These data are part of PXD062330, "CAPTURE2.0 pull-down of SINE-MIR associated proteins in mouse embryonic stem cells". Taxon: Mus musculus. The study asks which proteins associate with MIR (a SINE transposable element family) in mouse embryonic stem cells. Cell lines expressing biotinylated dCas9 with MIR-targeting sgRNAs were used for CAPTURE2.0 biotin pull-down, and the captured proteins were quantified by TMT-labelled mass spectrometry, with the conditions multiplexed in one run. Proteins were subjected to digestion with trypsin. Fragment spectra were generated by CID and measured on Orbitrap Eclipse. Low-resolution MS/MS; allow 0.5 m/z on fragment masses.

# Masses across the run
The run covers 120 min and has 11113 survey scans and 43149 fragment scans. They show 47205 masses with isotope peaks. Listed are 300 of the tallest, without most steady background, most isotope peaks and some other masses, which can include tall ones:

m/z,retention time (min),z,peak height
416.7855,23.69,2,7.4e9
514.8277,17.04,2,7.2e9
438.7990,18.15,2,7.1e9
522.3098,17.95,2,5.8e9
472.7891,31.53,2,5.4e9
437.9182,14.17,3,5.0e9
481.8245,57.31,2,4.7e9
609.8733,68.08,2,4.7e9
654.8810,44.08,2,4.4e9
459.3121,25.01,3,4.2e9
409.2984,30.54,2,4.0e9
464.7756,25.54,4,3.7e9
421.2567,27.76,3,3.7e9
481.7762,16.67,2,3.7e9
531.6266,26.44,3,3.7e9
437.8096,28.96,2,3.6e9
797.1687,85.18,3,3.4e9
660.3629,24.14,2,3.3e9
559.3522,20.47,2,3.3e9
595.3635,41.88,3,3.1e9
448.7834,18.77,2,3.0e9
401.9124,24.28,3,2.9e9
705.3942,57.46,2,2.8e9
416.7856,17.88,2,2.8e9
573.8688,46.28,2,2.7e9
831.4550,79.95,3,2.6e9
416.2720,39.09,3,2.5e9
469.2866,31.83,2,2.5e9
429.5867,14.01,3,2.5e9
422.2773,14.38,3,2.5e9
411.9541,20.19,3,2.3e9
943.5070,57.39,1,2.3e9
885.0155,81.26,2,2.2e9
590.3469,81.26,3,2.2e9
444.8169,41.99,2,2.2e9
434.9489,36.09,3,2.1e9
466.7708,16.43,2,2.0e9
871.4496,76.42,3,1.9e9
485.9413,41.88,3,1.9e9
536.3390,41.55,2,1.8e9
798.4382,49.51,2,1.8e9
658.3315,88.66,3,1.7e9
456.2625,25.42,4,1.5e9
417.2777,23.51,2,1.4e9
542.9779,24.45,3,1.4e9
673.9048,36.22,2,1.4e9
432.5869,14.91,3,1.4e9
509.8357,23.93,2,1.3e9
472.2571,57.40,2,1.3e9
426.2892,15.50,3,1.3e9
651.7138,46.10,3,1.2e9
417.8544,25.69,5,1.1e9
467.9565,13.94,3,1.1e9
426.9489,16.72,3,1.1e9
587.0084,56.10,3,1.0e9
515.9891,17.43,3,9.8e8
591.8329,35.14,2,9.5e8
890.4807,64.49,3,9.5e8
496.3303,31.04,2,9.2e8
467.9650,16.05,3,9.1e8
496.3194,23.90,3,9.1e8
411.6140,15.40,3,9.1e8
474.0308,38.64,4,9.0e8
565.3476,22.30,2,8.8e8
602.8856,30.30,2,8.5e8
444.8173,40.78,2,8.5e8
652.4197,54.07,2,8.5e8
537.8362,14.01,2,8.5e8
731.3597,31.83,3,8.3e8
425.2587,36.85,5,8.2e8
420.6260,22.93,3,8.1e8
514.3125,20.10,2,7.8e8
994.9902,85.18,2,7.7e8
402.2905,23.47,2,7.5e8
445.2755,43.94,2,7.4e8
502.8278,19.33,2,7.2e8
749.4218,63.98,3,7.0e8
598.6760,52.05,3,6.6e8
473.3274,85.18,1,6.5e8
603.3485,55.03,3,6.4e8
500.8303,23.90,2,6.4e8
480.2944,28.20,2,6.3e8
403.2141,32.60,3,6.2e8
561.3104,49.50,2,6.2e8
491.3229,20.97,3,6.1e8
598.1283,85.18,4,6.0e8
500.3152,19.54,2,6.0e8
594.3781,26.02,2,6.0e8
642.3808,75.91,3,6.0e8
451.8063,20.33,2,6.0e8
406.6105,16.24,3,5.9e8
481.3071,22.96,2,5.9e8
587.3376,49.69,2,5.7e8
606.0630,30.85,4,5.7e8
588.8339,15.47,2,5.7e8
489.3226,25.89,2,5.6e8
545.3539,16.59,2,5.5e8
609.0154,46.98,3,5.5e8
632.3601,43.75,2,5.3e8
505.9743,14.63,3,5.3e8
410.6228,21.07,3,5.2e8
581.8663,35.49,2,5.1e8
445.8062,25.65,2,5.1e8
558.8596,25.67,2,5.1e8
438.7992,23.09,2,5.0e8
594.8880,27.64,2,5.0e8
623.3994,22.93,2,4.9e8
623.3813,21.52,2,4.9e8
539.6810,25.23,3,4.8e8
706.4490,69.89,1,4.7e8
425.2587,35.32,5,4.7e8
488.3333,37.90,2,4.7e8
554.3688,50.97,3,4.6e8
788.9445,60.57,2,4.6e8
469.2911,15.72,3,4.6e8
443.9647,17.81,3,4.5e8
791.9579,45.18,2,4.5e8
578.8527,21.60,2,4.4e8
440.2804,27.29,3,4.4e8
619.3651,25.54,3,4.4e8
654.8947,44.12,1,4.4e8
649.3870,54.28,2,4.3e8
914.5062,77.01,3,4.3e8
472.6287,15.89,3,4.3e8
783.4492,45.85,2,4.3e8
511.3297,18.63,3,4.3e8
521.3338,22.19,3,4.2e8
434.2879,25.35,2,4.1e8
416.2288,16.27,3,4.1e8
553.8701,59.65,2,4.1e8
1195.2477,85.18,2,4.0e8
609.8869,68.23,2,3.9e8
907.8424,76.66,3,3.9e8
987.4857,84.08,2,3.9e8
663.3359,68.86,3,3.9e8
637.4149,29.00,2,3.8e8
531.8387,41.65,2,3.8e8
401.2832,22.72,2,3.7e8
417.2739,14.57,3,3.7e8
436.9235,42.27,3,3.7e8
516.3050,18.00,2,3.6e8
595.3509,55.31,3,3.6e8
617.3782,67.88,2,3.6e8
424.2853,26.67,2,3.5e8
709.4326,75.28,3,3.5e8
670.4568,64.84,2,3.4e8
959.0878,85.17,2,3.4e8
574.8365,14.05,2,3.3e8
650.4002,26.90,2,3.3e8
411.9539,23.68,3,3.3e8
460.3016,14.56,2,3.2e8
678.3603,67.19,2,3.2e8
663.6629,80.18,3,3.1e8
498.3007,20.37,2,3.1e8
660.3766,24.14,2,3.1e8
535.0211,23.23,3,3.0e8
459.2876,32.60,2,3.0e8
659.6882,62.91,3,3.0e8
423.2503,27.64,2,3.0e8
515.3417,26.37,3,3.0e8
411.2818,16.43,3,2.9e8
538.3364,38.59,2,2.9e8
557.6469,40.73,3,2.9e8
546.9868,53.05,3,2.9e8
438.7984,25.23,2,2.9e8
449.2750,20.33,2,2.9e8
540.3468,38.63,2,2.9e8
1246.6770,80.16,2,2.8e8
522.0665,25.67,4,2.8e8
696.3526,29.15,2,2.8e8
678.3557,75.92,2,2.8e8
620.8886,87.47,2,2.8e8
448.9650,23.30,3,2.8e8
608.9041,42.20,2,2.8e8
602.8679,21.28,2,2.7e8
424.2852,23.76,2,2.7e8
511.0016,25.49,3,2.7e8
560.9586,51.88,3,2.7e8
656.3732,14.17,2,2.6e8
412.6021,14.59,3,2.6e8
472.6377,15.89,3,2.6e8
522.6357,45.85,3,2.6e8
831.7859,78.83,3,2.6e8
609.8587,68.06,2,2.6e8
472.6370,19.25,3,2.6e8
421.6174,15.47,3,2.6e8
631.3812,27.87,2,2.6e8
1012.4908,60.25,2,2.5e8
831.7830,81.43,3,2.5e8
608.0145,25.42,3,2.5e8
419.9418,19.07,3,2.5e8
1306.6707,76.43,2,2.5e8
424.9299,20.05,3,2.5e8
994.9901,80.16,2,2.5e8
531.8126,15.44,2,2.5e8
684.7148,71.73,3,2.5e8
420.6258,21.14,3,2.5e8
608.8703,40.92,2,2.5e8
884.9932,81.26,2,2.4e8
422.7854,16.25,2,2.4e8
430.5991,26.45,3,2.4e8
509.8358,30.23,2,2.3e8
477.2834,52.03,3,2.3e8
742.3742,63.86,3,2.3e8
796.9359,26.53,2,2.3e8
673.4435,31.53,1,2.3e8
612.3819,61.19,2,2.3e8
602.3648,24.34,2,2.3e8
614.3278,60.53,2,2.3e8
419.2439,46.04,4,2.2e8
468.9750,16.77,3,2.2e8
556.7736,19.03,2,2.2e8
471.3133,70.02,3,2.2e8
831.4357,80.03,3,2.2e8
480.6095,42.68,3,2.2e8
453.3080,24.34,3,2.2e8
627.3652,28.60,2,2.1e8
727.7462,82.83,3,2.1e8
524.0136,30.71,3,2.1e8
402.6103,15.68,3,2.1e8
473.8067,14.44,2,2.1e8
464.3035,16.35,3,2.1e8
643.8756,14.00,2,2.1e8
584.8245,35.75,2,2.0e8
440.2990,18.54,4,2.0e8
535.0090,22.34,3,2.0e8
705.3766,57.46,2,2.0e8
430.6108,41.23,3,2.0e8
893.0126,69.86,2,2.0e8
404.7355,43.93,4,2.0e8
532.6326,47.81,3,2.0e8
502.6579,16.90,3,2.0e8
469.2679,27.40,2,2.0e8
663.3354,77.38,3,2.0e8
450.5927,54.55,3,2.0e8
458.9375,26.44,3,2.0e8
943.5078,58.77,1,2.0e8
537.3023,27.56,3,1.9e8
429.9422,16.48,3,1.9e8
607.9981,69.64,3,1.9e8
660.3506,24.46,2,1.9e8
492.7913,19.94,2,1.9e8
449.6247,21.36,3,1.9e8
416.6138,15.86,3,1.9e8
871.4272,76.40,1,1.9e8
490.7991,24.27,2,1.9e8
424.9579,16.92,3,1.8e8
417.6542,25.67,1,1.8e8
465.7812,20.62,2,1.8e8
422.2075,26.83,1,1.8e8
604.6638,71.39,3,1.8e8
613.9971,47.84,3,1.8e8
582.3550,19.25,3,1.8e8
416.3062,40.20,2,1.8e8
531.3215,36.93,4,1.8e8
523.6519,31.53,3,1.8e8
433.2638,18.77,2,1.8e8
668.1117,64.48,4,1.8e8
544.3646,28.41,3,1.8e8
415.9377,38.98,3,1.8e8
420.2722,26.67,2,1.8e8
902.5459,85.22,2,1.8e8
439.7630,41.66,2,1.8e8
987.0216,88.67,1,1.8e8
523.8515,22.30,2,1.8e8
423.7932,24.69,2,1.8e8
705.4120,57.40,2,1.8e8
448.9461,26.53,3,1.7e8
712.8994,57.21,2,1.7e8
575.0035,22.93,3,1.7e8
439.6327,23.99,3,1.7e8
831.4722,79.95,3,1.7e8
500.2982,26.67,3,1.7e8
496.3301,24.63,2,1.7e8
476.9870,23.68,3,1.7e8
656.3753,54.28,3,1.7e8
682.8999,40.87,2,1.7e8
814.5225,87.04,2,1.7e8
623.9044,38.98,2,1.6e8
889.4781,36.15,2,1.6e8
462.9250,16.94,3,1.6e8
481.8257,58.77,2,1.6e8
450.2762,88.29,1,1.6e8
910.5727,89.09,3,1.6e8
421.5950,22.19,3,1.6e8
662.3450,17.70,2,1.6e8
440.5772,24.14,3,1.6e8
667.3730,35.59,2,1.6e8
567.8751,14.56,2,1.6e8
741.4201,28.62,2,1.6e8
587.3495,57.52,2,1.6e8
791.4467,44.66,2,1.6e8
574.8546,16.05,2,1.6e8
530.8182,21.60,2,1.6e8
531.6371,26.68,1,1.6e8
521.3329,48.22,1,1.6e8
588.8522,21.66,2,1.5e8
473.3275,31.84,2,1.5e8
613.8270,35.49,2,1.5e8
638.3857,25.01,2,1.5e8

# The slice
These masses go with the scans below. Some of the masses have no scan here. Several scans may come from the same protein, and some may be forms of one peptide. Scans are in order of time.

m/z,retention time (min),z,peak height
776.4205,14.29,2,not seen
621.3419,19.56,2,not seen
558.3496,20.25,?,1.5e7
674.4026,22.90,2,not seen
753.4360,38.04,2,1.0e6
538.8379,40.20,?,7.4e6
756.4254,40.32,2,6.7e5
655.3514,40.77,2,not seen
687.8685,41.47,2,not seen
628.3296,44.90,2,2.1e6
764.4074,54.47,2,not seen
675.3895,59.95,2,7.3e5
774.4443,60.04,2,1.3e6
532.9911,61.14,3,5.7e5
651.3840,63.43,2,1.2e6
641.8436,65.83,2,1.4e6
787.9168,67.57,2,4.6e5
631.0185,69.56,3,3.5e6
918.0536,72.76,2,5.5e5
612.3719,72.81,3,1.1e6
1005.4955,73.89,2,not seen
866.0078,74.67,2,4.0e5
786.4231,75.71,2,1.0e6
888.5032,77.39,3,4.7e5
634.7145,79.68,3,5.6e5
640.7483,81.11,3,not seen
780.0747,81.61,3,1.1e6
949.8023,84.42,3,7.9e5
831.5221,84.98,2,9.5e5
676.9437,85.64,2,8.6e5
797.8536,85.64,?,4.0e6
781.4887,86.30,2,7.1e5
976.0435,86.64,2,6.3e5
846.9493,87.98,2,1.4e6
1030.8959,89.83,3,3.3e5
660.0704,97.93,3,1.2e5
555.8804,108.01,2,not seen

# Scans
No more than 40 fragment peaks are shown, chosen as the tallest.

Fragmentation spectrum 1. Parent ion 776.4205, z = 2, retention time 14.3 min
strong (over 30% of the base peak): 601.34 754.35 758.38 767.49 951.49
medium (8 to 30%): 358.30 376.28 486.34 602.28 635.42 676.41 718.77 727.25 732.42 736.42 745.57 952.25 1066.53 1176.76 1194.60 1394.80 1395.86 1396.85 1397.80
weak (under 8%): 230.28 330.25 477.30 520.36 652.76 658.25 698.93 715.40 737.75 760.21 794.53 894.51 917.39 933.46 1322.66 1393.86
Match: [+229.1629]-QQDGGTTGTTK[+229.1629] (prob. 0.99)
Source protein: Set1/Ash2 histone methyltransferase complex subunit ASH2 (Ash2l, Q91X20)
Peak labels:
  330.25 a1
  358.30 b1 or y1-H2O
  376.28 y1
  477.30 y2
  486.34 b2
  601.34 b3
  602.28 b3 13C
  635.42 y4
  658.25 b4
  715.40 b5
  736.42 y5
  767.49 precursor-H2O 2+
  894.51 y7
  917.39 b7
  933.46 y8-H2O
  951.49 y8
  1066.53 y9
  1176.76 b10 or y10-H2O
  1194.60 y10

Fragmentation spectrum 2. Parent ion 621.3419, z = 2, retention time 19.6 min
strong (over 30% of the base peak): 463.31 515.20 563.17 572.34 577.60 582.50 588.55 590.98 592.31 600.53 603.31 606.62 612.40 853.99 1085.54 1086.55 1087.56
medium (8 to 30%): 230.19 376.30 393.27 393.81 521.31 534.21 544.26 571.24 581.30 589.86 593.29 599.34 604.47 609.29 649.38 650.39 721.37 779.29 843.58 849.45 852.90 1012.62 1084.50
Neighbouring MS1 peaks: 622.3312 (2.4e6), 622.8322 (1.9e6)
Match: [+229.1629]-GM[+15.9949]GFMPK[+229.1629] (prob. 0.40); or [+229.1629]-GMGFM[+15.9949]PK[+229.1629] (prob. 0.10)
The peaks do not settle the modification site.
Source protein: Coronin-6 (Coro6, Q920M5), if the peptide is right
Peak labels, taking the likeliest candidate:
  376.30 y1
  463.31 a3
  612.40 precursor-H2O 2+

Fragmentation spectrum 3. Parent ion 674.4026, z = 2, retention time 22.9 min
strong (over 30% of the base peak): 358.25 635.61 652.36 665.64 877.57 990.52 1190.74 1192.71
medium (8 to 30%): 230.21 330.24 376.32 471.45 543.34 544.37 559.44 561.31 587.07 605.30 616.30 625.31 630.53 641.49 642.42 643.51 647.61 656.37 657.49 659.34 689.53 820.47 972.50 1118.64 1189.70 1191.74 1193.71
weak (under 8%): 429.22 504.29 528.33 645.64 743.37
Match: [+229.1629]-QLGNTTQK[+229.1629] (prob. 0.99)
Source protein: Origin recognition complex subunit 3 (Orc3, Q9JK30)
Peak labels:
  330.24 a1
  358.25 b1
  376.32 y1
  471.45 b2
  504.29 y2
  528.33 b3
  605.30 y3
  625.31 b4-NH3
  642.42 b4
  665.64 precursor-H2O 2+
  689.53 y4-NH3
  743.37 b5
  820.47 y5
  877.57 y6
  972.50 b7
  990.52 y7

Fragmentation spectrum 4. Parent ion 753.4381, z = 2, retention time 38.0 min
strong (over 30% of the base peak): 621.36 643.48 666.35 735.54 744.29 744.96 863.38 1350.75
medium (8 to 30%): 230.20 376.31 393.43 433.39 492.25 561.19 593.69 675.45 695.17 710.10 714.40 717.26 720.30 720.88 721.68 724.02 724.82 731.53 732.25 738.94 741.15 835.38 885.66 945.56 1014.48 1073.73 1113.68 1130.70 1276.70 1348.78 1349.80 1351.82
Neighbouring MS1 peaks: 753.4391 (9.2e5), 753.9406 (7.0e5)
Match: [+229.1629]-YVENQPLGK[+229.1629] (prob. 0.99)
Source protein: Origin recognition complex subunit 3 (Orc3, Q9JK30)
Peak labels:
  376.31 y1
  393.43 b1
  433.39 y2
  492.25 b2
  621.36 b3
  643.48 y4
  717.26 b4-H2O
  735.54 b4
  744.29 precursor-H2O 2+
  863.38 b5
  885.66 y6
  1014.48 y7
  1073.73 b7
  1113.68 y8
  1130.70 b8

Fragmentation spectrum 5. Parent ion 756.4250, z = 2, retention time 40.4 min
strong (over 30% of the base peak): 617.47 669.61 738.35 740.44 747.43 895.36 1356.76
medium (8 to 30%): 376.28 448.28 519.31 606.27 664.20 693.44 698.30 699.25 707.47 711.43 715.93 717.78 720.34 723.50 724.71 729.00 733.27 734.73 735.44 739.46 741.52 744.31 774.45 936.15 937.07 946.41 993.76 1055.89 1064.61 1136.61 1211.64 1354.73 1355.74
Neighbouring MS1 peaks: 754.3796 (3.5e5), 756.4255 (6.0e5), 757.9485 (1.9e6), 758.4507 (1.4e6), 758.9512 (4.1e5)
Match: [+229.1629]-AFASSSDLQK[+229.1629] (prob. 0.99)
Source protein: Predicted gene 14391 (Gm6710, A2ART0)
Peak labels:
  376.28 y1
  448.28 b2
  519.31 b3
  606.27 b4
  617.47 y3
  693.44 b5
  747.43 precursor-H2O 2+
  895.36 b7
  1064.61 y8
  1136.61 b9
  1211.64 y9

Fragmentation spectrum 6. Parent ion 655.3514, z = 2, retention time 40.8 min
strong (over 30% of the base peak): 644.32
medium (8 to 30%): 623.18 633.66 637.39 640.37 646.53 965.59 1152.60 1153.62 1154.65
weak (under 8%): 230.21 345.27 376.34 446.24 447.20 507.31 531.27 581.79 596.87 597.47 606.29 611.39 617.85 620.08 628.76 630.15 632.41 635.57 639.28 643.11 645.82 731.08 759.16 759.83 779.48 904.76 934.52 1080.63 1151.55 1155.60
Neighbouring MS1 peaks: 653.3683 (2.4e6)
Match: [+229.1629]-DWGSQMK[+229.1629] (prob. 0.90)
Source protein: Origin recognition complex subunit 3 (Orc3, Q9JK30)
Peak labels:
  345.27 b1
  376.34 y1
  507.31 y2
  531.27 b2
  635.57 y3
  646.53 precursor-H2O 2+
  779.48 y5
  934.52 b6
  965.59 y6

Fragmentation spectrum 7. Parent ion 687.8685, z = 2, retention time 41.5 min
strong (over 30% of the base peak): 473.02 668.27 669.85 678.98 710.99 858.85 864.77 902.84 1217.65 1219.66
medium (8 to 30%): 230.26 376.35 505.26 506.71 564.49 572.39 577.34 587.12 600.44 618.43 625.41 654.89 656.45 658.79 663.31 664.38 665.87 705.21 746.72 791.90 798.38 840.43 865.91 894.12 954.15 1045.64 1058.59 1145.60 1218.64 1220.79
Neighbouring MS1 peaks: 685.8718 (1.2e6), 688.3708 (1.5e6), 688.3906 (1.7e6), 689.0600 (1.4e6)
Match: [+229.1629]-SMESFTSK[+229.1629] (prob. 0.98)
Source protein: Origin recognition complex subunit 3 (Orc3, Q9JK30)
Peak labels:
  376.35 y1
  564.49 y3
  577.34 b3
  678.98 precursor-H2O 2+
  798.38 y5
  1058.59 y7

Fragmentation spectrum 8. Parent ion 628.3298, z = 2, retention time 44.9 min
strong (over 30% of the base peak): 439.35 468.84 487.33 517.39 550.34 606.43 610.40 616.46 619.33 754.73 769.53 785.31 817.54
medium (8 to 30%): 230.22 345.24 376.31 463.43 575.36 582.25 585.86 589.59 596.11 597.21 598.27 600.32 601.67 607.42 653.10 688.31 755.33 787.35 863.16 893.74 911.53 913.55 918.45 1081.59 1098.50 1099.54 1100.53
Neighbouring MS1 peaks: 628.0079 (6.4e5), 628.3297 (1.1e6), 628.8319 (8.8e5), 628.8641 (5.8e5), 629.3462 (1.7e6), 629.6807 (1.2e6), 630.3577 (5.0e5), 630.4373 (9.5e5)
Match: [+229.1629]-DVMLETYR (prob. 0.99)
Source protein: Predicted gene 14391 (Gm6710, A2ART0) (or a close relative)
Peak labels:
  345.24 b1
  439.35 y3
  575.36 b3
  619.33 precursor-H2O 2+
  688.31 b4
  817.54 b5
  911.53 y7
  918.45 b6
  1081.59 b7

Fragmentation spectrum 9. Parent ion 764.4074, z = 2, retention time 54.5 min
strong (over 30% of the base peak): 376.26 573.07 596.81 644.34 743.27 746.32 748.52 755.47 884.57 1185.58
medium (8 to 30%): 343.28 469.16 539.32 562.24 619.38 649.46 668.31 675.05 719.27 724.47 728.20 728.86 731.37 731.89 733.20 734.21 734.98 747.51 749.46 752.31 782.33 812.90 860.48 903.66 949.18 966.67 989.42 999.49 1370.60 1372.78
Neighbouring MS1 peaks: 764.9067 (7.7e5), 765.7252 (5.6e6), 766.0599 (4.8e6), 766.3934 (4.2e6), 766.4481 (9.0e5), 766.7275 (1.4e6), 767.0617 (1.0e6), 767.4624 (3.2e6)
Match: [+229.1629]-IWDSEEYK[+229.1629] (prob. 0.99)
Source protein: Origin recognition complex subunit 3 (Orc3, Q9JK30)
Peak labels:
  343.28 b1
  376.26 y1
  539.32 y2
  644.34 b3
  668.31 y3
  731.37 b4
  755.47 precursor-H2O 2+
  860.48 b5
  884.57 y5
  989.42 b6
  999.49 y6
  1185.58 y7

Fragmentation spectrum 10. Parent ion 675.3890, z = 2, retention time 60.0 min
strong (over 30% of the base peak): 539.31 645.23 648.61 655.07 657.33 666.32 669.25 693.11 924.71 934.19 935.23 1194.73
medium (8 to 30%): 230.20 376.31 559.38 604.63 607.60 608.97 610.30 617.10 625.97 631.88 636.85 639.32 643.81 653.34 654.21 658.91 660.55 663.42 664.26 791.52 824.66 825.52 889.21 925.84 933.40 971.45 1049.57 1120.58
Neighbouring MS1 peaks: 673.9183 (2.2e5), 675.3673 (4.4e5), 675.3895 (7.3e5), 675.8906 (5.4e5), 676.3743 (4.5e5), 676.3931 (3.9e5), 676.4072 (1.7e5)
Match: [+229.1629]-AATGAISAVFGR (prob. 0.60)
Source protein: Transformation/transcription domain-associated protein (Trrap, A0A1D5RLL4), if the peptide is right
Peak labels:
  666.32 precursor-H2O 2+
  971.45 b9
  1049.57 y11

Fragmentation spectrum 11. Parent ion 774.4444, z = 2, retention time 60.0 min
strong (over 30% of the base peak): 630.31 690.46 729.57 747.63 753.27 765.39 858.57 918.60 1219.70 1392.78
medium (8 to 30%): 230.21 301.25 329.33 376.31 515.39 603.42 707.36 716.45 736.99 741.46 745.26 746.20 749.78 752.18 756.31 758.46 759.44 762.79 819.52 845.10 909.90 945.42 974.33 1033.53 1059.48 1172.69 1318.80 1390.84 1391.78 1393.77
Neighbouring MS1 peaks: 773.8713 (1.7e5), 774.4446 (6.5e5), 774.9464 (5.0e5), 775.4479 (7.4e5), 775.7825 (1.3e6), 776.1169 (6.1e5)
Match: [+229.1629]-VWDVESGGLK[+229.1629] (prob. 0.99)
Source protein: Ribosome biogenesis protein WDR12 (Wdr12, Q9JJA4)
Peak labels:
  301.25 a1
  329.33 b1
  376.31 y1
  515.39 b2
  603.42 y4
  630.31 b3
  690.46 y5
  729.57 b4
  765.39 precursor-H2O 2+
  819.52 y6
  858.57 b5
  918.60 y7
  945.42 b6
  1033.53 y8
  1059.48 b8
  1172.69 b9
  1219.70 y9

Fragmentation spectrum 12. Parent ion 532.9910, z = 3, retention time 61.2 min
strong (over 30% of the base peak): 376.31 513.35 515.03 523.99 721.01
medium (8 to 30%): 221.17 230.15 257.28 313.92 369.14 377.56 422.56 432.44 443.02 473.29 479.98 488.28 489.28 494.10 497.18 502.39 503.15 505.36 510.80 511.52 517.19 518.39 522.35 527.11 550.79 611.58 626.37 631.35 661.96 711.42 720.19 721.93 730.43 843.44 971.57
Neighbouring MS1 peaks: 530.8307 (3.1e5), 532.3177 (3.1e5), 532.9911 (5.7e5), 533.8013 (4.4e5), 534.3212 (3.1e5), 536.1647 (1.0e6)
Match: [+229.1629]-TWNVLQIHK[+229.1629] (prob. 0.99)
Source protein: Predicted gene 14391 (Gm6710, A2ART0)
Peak labels:
  257.28 y2 2+
  313.92 y3 2+
  376.31 y1
  422.56 b5 2+
  489.28 a2
  513.35 y2
  517.19 b2
  527.11 precursor-H2O 3+
  611.58 b8 2+
  626.37 y3
  631.35 b3
  730.43 b4
  843.44 b5
  971.57 b6

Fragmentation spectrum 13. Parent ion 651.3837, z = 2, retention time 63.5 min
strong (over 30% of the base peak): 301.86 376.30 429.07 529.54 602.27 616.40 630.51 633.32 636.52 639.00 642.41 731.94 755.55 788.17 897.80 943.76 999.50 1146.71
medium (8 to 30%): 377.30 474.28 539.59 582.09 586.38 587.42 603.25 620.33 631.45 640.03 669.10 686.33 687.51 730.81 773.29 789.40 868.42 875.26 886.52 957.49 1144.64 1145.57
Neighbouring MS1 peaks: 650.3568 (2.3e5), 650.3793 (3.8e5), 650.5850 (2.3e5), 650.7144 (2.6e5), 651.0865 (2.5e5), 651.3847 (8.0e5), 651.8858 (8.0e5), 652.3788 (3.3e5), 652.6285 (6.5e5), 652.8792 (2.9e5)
Match: [+229.1629]-DELVSILQR (prob. 0.99)
Source protein: Origin recognition complex subunit 3 (Orc3, Q9JK30)
Peak labels:
  474.28 b2
  529.54 y4
  616.40 y5
  642.41 precursor-H2O 2+
  686.33 b4
  773.29 b5
  868.42 b6-H2O
  886.52 b6
  957.49 y8
  999.50 b7

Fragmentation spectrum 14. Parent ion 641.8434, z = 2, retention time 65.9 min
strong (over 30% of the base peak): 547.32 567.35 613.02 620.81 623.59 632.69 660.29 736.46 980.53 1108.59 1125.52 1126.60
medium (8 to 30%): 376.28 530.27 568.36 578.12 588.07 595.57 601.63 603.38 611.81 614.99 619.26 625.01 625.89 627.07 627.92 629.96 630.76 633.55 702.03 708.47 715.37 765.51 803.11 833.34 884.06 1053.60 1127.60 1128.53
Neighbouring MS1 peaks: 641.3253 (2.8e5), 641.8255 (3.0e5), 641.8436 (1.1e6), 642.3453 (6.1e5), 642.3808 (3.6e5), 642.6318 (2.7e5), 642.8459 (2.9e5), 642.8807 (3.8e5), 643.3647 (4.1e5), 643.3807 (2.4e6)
Match: not identified

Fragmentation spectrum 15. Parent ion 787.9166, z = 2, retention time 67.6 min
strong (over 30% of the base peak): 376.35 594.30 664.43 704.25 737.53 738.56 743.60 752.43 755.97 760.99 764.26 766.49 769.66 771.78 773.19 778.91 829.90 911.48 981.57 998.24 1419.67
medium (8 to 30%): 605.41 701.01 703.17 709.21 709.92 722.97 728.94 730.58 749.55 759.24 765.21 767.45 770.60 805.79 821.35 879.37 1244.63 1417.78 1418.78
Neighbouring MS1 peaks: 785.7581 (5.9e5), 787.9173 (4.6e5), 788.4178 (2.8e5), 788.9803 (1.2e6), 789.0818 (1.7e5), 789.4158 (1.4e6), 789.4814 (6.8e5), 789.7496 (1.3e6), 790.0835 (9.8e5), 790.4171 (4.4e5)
Match: [+229.1629]-TFGEMADAFK[+229.1629] (prob. 0.98)
Source protein: Lysine-specific demethylase 5B (Kdm5b, Q80Y84)
Peak labels:
  376.35 y1
  594.30 y3
  664.43 b4
  709.21 y4
  778.91 precursor-H2O 2+
  911.48 y6
  981.57 b7
  1244.63 y9

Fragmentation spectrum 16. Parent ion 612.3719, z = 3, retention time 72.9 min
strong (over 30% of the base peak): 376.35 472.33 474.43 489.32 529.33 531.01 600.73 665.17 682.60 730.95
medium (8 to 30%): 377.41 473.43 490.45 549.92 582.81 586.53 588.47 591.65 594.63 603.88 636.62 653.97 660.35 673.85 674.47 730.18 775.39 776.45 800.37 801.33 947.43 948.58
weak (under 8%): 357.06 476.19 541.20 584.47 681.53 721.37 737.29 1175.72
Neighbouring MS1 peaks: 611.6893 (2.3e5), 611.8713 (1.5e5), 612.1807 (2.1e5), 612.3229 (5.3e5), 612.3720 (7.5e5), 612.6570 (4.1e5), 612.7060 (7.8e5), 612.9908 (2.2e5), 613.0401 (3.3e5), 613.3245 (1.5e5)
Match: [+229.1629]-QVALLTNETFLK[+229.1629] (prob. 0.99)
Source protein: Origin recognition complex subunit 3 (Orc3, Q9JK30)
Peak labels:
  376.35 y1
  377.41 y1 13C
  476.19 b7-H2O 2+
  489.32 y2
  490.45 y2 13C
  549.92 b8 2+
  591.65 b9-H2O 2+
  600.73 b9 2+
  636.62 y3
  665.17 b10-H2O 2+
  673.85 b10 2+
  721.37 b11-H2O 2+

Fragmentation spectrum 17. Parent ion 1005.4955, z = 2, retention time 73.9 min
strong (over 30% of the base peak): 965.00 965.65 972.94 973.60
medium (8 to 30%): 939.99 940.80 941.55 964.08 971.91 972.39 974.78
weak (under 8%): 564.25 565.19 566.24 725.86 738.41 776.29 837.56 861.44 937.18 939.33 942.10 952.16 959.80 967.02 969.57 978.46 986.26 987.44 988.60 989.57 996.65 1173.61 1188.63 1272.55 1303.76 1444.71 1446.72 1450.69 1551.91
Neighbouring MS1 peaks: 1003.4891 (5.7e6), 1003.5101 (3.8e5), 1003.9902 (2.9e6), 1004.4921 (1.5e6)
Match: [+42.0106]-MDAVTFDDVHVNFTK[+229.1629] (prob. 0.90)
Source protein: a variant or close relative of Predicted gene 14391 (Gm6710, A2ART0)
Peak labels:
  738.41 y4
  776.29 y11 2+
  837.56 y5
  861.44 y13 2+
  1173.61 b10
  1272.55 b11
  1303.76 y9
  1551.91 y11

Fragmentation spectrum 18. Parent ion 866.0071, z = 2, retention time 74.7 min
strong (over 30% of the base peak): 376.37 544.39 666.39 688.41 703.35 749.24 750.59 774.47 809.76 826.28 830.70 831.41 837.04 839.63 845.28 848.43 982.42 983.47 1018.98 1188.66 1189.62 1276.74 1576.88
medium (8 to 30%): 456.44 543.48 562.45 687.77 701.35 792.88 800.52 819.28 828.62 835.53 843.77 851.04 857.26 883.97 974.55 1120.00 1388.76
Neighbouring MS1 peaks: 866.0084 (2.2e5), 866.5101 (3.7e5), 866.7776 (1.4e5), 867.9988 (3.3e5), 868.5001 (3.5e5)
Match: [+229.1629]-LLSPVQDLEMK[+229.1629] (prob. 0.95)
Source protein: Lysine-specific demethylase 5B (Kdm5b, Q80Y84)
Peak labels:
  376.37 y1
  456.44 b2
  543.48 b3
  749.24 y4
  857.26 precursor-H2O 2+
  974.55 y6-H2O
  982.42 b7
  983.47 b7 13C
  1188.66 y8
  1388.76 y10

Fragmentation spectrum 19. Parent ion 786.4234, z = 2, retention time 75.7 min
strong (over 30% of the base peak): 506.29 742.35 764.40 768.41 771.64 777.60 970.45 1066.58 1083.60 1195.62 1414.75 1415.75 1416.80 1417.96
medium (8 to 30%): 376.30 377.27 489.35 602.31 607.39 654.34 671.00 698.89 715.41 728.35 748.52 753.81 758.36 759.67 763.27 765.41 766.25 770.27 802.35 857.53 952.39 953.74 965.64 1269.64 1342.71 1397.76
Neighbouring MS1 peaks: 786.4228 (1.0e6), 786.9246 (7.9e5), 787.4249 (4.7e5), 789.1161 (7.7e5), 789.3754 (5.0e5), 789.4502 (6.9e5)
Match: [+229.1629]-FETYSLLWQR (prob. 0.99)
Source protein: Origin recognition complex subunit 3 (Orc3, Q9JK30)
Peak labels:
  377.27 b1
  489.35 y3
  506.29 b2
  602.31 y4
  607.39 b3
  715.41 y5
  770.27 b4
  777.60 precursor-H2O 2+
  802.35 y6
  857.53 b5
  965.64 y7
  970.45 b6
  1066.58 y8
  1083.60 b7
  1195.62 y9
  1269.64 b8
  1397.76 b9

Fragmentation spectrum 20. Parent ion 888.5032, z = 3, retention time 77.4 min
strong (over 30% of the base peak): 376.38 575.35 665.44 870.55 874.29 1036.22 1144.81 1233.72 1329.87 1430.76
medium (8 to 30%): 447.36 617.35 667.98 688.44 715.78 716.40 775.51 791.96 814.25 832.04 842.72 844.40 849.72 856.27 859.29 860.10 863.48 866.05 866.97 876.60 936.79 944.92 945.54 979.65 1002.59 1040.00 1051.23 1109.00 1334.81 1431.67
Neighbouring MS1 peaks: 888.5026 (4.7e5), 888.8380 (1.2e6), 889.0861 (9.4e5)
Match: [+229.1629]-SLTETLQNNVTPYVVSLQAK[+229.1629] (prob. 0.90)
Source protein: Origin recognition complex subunit 3 (Orc3, Q9JK30)
Peak labels:
  376.38 y1
  447.36 y2
  575.35 y3
  617.35 y9 2+
  665.44 b10 2+
  667.98 y10 2+
  688.44 y4
  715.78 b11 2+
  775.51 y5
  944.92 b15 2+
  979.65 b16-H2O 2+
  1002.59 b7 or y16 2+
  1036.22 b17-H2O 2+
  1144.81 b19 2+
  1233.72 y9
  1329.87 b10
  1334.81 y10
  1430.76 b11
  1431.67 b11 13C

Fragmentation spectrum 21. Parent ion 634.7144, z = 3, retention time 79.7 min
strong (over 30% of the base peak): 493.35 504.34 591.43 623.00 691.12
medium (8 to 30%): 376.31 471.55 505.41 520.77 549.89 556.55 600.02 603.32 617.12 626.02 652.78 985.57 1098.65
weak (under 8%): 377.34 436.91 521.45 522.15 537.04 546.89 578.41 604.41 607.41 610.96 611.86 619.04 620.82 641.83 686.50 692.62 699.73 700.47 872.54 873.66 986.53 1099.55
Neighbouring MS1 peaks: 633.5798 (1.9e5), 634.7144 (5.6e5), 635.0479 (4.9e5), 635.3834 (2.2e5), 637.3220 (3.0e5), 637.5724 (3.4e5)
Match: [+229.1629]-ADVLDVVVASTVQK[+229.1629] (prob. 0.60)
Source protein: Lysine-specific demethylase 5B (Kdm5b, Q80Y84), if the peptide is right
Peak labels:
  376.31 y1
  377.34 y1 13C
  471.55 b7 2+
  504.34 y2
  505.41 y2 13C
  520.77 b8 2+
  556.55 b9 2+
  600.02 b10 2+
  603.32 y3
  604.41 y3 13C
  686.50 y4-H2O
  691.12 b12-H2O 2+

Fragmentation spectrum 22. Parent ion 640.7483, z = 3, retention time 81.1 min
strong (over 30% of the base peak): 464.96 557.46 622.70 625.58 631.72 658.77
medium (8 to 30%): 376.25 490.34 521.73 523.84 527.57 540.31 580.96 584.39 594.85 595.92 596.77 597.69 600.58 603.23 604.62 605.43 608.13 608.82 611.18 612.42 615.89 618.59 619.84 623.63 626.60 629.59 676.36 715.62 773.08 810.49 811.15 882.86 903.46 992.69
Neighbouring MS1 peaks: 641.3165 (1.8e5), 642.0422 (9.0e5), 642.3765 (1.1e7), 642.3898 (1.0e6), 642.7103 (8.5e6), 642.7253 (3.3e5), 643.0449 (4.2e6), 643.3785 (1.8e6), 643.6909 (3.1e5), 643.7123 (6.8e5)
Match: [+229.1629]-K[+229.1629]ILDLFQLNK[+229.1629] at M+1 (prob. 0.85)
Source protein: Lysine-specific demethylase 5B (Kdm5b, Q80Y84)
Peak labels:
  376.25 y1
  464.96 b4 2+
  490.34 y2
  521.73 b5 2+
  594.85 b6 2+
  603.23 y3
  658.77 b7 2+
  715.62 b8 2+

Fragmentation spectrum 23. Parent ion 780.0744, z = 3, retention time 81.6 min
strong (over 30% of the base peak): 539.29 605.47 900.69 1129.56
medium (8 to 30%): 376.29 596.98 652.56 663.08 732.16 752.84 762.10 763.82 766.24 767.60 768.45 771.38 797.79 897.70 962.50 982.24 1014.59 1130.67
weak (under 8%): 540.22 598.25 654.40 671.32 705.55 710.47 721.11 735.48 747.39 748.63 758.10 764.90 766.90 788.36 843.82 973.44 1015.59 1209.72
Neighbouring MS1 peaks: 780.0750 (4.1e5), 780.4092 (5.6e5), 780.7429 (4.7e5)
Match: [+229.1629]-EEWNLLDPSQMNLYK[+229.1629] (prob. 0.99)
Source protein: a variant or close relative of Predicted gene 14391 (Gm6710, A2ART0)
Peak labels:
  376.29 y1
  539.29 y2
  540.22 y2 13C
  605.47 y8 2+
  652.56 y3
  663.08 y9 2+
  710.47 y10-H2O 2+
  766.90 y11-H2O 2+
  771.38 b4-NH3
  788.36 b4
  843.82 b12 2+
  897.70 y5
  900.69 b13 2+
  982.24 b14 2+
  1014.59 b6
  1015.59 b6 13C
  1129.56 b7
  1130.67 b7 13C
  1209.72 y8

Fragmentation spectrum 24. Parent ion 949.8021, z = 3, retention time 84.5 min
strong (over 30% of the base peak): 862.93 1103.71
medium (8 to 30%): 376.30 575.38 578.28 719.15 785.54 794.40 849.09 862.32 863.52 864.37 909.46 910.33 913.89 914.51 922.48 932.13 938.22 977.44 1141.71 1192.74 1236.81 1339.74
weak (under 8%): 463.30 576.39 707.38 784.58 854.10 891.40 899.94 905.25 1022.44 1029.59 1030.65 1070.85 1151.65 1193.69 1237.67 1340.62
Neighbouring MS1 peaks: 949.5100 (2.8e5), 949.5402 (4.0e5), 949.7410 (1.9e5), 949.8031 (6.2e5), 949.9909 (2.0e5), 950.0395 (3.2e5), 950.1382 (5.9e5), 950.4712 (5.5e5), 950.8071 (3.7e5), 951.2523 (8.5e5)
Match: [+229.1629]-VFVPIEDYFNNEELDSEDSK[+229.1629] (prob. 0.99)
Source protein: Origin recognition complex subunit 3 (Orc3, Q9JK30)
Peak labels:
  376.30 y1
  463.30 y2
  575.38 b3
  578.28 y3
  707.38 y4
  784.58 b11 2+
  785.54 b5
  794.40 y5
  849.09 b12 2+
  891.40 y6-H2O
  909.46 y6
  910.33 y6 13C
  913.89 b13 2+
  914.51 b6
  1022.44 y7
  1029.59 b7
  1151.65 y8
  1192.74 b8
  1193.69 b8 13C
  1236.81 b19 2+
  1339.74 b9
  1340.62 b9 13C

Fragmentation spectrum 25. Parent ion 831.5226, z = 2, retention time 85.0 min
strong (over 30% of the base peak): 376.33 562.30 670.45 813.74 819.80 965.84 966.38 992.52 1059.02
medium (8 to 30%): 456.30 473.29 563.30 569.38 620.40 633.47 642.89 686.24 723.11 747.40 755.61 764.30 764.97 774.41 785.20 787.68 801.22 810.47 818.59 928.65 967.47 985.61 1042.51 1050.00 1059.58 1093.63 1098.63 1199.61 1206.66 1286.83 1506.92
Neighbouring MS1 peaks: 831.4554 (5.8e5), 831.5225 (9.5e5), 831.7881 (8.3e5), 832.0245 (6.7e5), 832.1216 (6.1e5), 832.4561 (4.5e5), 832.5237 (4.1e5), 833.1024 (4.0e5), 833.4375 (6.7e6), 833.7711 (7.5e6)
Match: [+229.1629]-LLLTPQFPFK[+229.1629] (prob. 0.99)
Source protein: Origin recognition complex subunit 3 (Orc3, Q9JK30)
Peak labels:
  376.33 y1
  456.30 b2
  569.38 b3
  620.40 y3
  670.45 b4
  992.52 y6
  1042.51 b7
  1093.63 y7
  1206.66 y8
  1286.83 b9

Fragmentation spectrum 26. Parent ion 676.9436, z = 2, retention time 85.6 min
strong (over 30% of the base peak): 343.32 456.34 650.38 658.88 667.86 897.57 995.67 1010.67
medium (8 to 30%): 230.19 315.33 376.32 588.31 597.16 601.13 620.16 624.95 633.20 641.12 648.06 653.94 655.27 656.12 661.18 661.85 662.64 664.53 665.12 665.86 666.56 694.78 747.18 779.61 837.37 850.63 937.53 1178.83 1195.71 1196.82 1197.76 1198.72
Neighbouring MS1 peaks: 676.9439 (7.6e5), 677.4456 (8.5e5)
Match: [+229.1629]-ILPLLASLQR (prob. 0.99)
Source protein: Lysine-specific demethylase 5B (Kdm5b, Q80Y84)
Peak labels:
  315.33 a1
  343.32 b1
  456.34 b2
  666.56 b4
  667.86 precursor-H2O 2+
  779.61 b5
  850.63 b6
  897.57 y8
  937.53 b7
  1010.67 y9
  1178.83 b9

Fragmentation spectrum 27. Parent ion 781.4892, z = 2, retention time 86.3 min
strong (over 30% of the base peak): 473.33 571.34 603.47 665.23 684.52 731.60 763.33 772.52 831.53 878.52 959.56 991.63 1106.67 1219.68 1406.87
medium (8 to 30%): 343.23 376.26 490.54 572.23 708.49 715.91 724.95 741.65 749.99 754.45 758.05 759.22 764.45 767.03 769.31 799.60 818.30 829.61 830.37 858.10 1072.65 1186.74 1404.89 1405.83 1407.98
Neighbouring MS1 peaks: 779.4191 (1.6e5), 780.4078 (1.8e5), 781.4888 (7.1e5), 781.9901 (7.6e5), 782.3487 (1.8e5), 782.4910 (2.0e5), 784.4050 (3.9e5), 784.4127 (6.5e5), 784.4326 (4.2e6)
Match: [+229.1629]-ILDLFQLNK[+229.1629] (prob. 0.99)
Source protein: Lysine-specific demethylase 5B (Kdm5b, Q80Y84)
Peak labels:
  343.23 b1
  376.26 y1
  473.33 y2-NH3
  571.34 b3
  572.23 b3 13C
  603.47 y3
  684.52 b4
  731.60 y4
  772.52 precursor-H2O 2+
  831.53 b5
  878.52 y5
  959.56 b6
  991.63 y6
  1072.65 b7
  1106.67 y7
  1186.74 b8
  1219.68 y8

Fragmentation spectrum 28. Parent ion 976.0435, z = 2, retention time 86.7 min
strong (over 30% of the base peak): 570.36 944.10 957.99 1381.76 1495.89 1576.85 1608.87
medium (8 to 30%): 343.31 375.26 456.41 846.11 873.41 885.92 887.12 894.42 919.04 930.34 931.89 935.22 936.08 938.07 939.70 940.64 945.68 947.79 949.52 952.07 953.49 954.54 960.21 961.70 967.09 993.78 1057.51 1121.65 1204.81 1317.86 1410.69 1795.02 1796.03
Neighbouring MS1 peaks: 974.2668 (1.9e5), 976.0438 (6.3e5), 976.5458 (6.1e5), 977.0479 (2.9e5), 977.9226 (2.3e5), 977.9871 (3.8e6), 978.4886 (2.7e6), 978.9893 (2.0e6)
Match: [+229.1629]-ILNPYNLFLSGDSLR (prob. 0.99)
Source protein: Lysine-specific demethylase 5B (Kdm5b, Q80Y84)
Peak labels:
  343.31 b1
  375.26 y3
  456.41 b2
  570.36 b3
  894.42 y8
  967.09 precursor-H2O 2+
  1121.65 y10
  1204.81 b8
  1317.86 b9
  1381.76 y12
  1495.89 y13
  1576.85 b12
  1608.87 y14

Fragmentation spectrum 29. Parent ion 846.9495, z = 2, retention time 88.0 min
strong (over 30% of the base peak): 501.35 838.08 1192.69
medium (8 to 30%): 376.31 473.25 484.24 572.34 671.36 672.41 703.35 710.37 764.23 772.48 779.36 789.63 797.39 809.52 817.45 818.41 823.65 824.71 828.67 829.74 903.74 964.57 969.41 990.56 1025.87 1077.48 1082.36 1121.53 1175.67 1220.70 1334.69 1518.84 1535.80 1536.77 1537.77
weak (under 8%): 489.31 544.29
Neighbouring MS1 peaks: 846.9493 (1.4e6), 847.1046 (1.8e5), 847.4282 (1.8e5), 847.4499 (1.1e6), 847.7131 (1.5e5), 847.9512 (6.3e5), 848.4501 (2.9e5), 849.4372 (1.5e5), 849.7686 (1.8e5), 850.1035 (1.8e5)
Match: [+229.1629]-ENVMNFIDNLVR (prob. 0.99)
Source protein: Origin recognition complex subunit 3 (Orc3, Q9JK30)
Peak labels:
  473.25 b2
  484.24 y4-NH3
  501.35 y4
  544.29 a3
  572.34 b3
  703.35 b4
  817.45 b5
  818.41 b5 13C
  838.08 precursor-H2O 2+
  964.57 b6
  990.56 y8
  1077.48 b7
  1121.53 y9
  1175.67 b8-NH3
  1192.69 b8
  1220.70 y10
  1334.69 y11
  1518.84 b11

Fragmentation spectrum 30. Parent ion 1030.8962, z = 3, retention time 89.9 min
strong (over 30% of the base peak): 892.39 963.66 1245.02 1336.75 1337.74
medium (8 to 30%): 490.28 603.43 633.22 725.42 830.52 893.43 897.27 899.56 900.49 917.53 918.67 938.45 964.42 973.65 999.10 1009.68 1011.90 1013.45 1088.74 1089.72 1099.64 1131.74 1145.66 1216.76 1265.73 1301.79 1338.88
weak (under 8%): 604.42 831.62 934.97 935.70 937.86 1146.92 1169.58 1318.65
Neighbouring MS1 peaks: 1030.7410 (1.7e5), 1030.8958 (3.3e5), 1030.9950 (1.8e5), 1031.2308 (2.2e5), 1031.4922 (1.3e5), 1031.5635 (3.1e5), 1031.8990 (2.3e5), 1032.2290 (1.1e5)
Match: [+229.1629]-YAVDDVPFSIPAAAEVADLSNIINK[+229.1629] (prob. 0.90)
Source protein: Ribosome biogenesis protein WDR12 (Wdr12, Q9JJA4)
Peak labels:
  490.28 y2
  603.43 y3
  604.42 y3 13C
  830.52 y5
  831.62 y5 13C
  892.39 b6
  893.43 b6 13C
  899.56 y6-H2O
  917.53 y6
  918.67 y6 13C
  934.97 y16 2+
  938.45 b16 2+
  973.65 b17 2+
  1145.66 y8
  1216.76 y9
  1245.02 b22 2+
  1318.65 b10-H2O
  1336.75 b10
  1337.74 b10 13C

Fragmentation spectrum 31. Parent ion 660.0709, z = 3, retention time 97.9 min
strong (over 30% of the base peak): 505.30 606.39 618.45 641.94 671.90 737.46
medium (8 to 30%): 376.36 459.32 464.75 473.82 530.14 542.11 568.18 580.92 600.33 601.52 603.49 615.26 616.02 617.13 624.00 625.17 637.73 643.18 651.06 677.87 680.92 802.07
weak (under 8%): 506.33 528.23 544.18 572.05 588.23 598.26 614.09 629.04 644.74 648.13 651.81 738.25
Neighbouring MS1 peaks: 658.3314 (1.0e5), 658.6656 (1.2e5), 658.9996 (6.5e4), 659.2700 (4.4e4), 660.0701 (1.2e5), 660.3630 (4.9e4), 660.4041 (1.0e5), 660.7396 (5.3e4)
Match: [+229.1629]-NFIQTILTSLIEK[+229.1629] (prob. 0.90)
Source protein: Transformation/transcription domain-associated protein (Trrap, A0A1D5RLL4)
Peak labels:
  376.36 y1
  473.82 b6 2+
  505.30 y2
  506.33 y2 13C
  572.05 b8-H2O 2+
  580.92 b8 2+
  618.45 y3
  624.00 y9 2+
  671.90 b10-H2O 2+
  680.92 b10 2+
  737.46 b11 2+
  802.07 b12 2+

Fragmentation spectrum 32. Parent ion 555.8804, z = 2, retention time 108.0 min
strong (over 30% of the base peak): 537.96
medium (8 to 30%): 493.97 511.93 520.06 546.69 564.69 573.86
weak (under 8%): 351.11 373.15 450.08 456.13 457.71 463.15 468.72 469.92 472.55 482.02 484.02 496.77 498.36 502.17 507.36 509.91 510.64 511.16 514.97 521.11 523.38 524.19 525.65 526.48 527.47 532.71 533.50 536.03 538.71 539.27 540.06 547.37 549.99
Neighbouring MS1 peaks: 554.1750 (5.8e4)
Match: no reliable match

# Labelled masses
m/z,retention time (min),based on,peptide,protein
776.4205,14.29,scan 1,[+229.1629]-QQDGGTTGTTK[+229.1629],Ash2l
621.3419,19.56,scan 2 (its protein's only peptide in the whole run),[+229.1629]-GM[+15.9949]GFMPK[+229.1629] (only a guess),"Coro6, if the peptide is right (rests on one peptide)"
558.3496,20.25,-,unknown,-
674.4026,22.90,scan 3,[+229.1629]-QLGNTTQK[+229.1629],Orc3
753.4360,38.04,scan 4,[+229.1629]-YVENQPLGK[+229.1629],Orc3
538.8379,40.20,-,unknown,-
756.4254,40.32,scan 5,[+229.1629]-AFASSSDLQK[+229.1629],Predicted gene 14391 (A2ART0)
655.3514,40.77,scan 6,[+229.1629]-DWGSQMK[+229.1629],Orc3
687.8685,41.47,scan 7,[+229.1629]-SMESFTSK[+229.1629],Orc3
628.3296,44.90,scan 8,[+229.1629]-DVMLETYR,Predicted gene 14391 (A2ART0) (or a close relative)
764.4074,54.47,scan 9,[+229.1629]-IWDSEEYK[+229.1629],Orc3
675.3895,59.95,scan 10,[+229.1629]-AATGAISAVFGR (uncertain),"Trrap, if the peptide is right"
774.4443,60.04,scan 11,[+229.1629]-VWDVESGGLK[+229.1629],Wdr12
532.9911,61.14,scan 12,[+229.1629]-TWNVLQIHK[+229.1629],Predicted gene 14391 (A2ART0)
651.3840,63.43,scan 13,[+229.1629]-DELVSILQR,Orc3
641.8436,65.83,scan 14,unknown,-
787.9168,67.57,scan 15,[+229.1629]-TFGEMADAFK[+229.1629],Kdm5b
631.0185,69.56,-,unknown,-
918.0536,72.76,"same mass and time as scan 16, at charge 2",[+229.1629]-QVALLTNETFLK[+229.1629],Orc3
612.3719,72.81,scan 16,[+229.1629]-QVALLTNETFLK[+229.1629],Orc3
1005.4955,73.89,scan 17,[+42.0106]-MDAVTFDDVHVNFTK[+229.1629],a variant or close relative of Predicted gene 14391 (A2ART0)
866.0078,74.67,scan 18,[+229.1629]-LLSPVQDLEMK[+229.1629],Kdm5b
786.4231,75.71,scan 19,[+229.1629]-FETYSLLWQR,Orc3
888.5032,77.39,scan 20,[+229.1629]-SLTETLQNNVTPYVVSLQAK[+229.1629],Orc3
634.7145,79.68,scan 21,[+229.1629]-ADVLDVVVASTVQK[+229.1629] (uncertain),"Kdm5b, if the peptide is right"
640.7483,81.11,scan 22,[+229.1629]-K[+229.1629]ILDLFQLNK[+229.1629] at M+1,Kdm5b
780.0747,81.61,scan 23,[+229.1629]-EEWNLLDPSQMNLYK[+229.1629],a variant or close relative of Predicted gene 14391 (A2ART0)
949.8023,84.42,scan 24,[+229.1629]-VFVPIEDYFNNEELDSEDSK[+229.1629],Orc3
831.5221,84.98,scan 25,[+229.1629]-LLLTPQFPFK[+229.1629],Orc3
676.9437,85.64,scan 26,[+229.1629]-ILPLLASLQR,Kdm5b
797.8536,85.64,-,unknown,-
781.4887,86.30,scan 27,[+229.1629]-ILDLFQLNK[+229.1629],Kdm5b
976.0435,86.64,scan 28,[+229.1629]-ILNPYNLFLSGDSLR,Kdm5b
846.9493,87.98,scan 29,[+229.1629]-ENVMNFIDNLVR,Orc3
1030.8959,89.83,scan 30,[+229.1629]-YAVDDVPFSIPAAAEVADLSNIINK[+229.1629],Wdr12
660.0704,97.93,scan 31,[+229.1629]-NFIQTILTSLIEK[+229.1629],Trrap
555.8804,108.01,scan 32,unknown,-

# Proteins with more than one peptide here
- Scans 3, 4, 6, 7, 9, 13, 16, 19, 20, 24, 25 and 29: 12 peptides of Origin recognition complex subunit 3 (Orc3, Q9JK30). These scans cover residues 29-48, 51-60, 97-103, 127-146, 227-234, 298-307, 381-401, 453-460, 472-480, 492-499 and 560-571 of its 715 residues.
- Scans 5, 8, 12, 17 and 23: 5 peptides of Predicted gene 14391 (Gm6710, A2ART0) or of its close relatives.
- Scans 11 and 30: 2 peptides of Ribosome biogenesis protein WDR12 (Wdr12, Q9JJA4). These scans cover residues 15-39 and 282-291 of its 423 residues.
- Scans 15, 18, 22, 26, 27 and 28: 6 peptides of Lysine-specific demethylase 5B (Kdm5b, Q80Y84). These scans cover residues 126-135, 178-192, 381-390, 1167-1177 and 1232-1241 of its 1544 residues. Scan 21 may belong here too.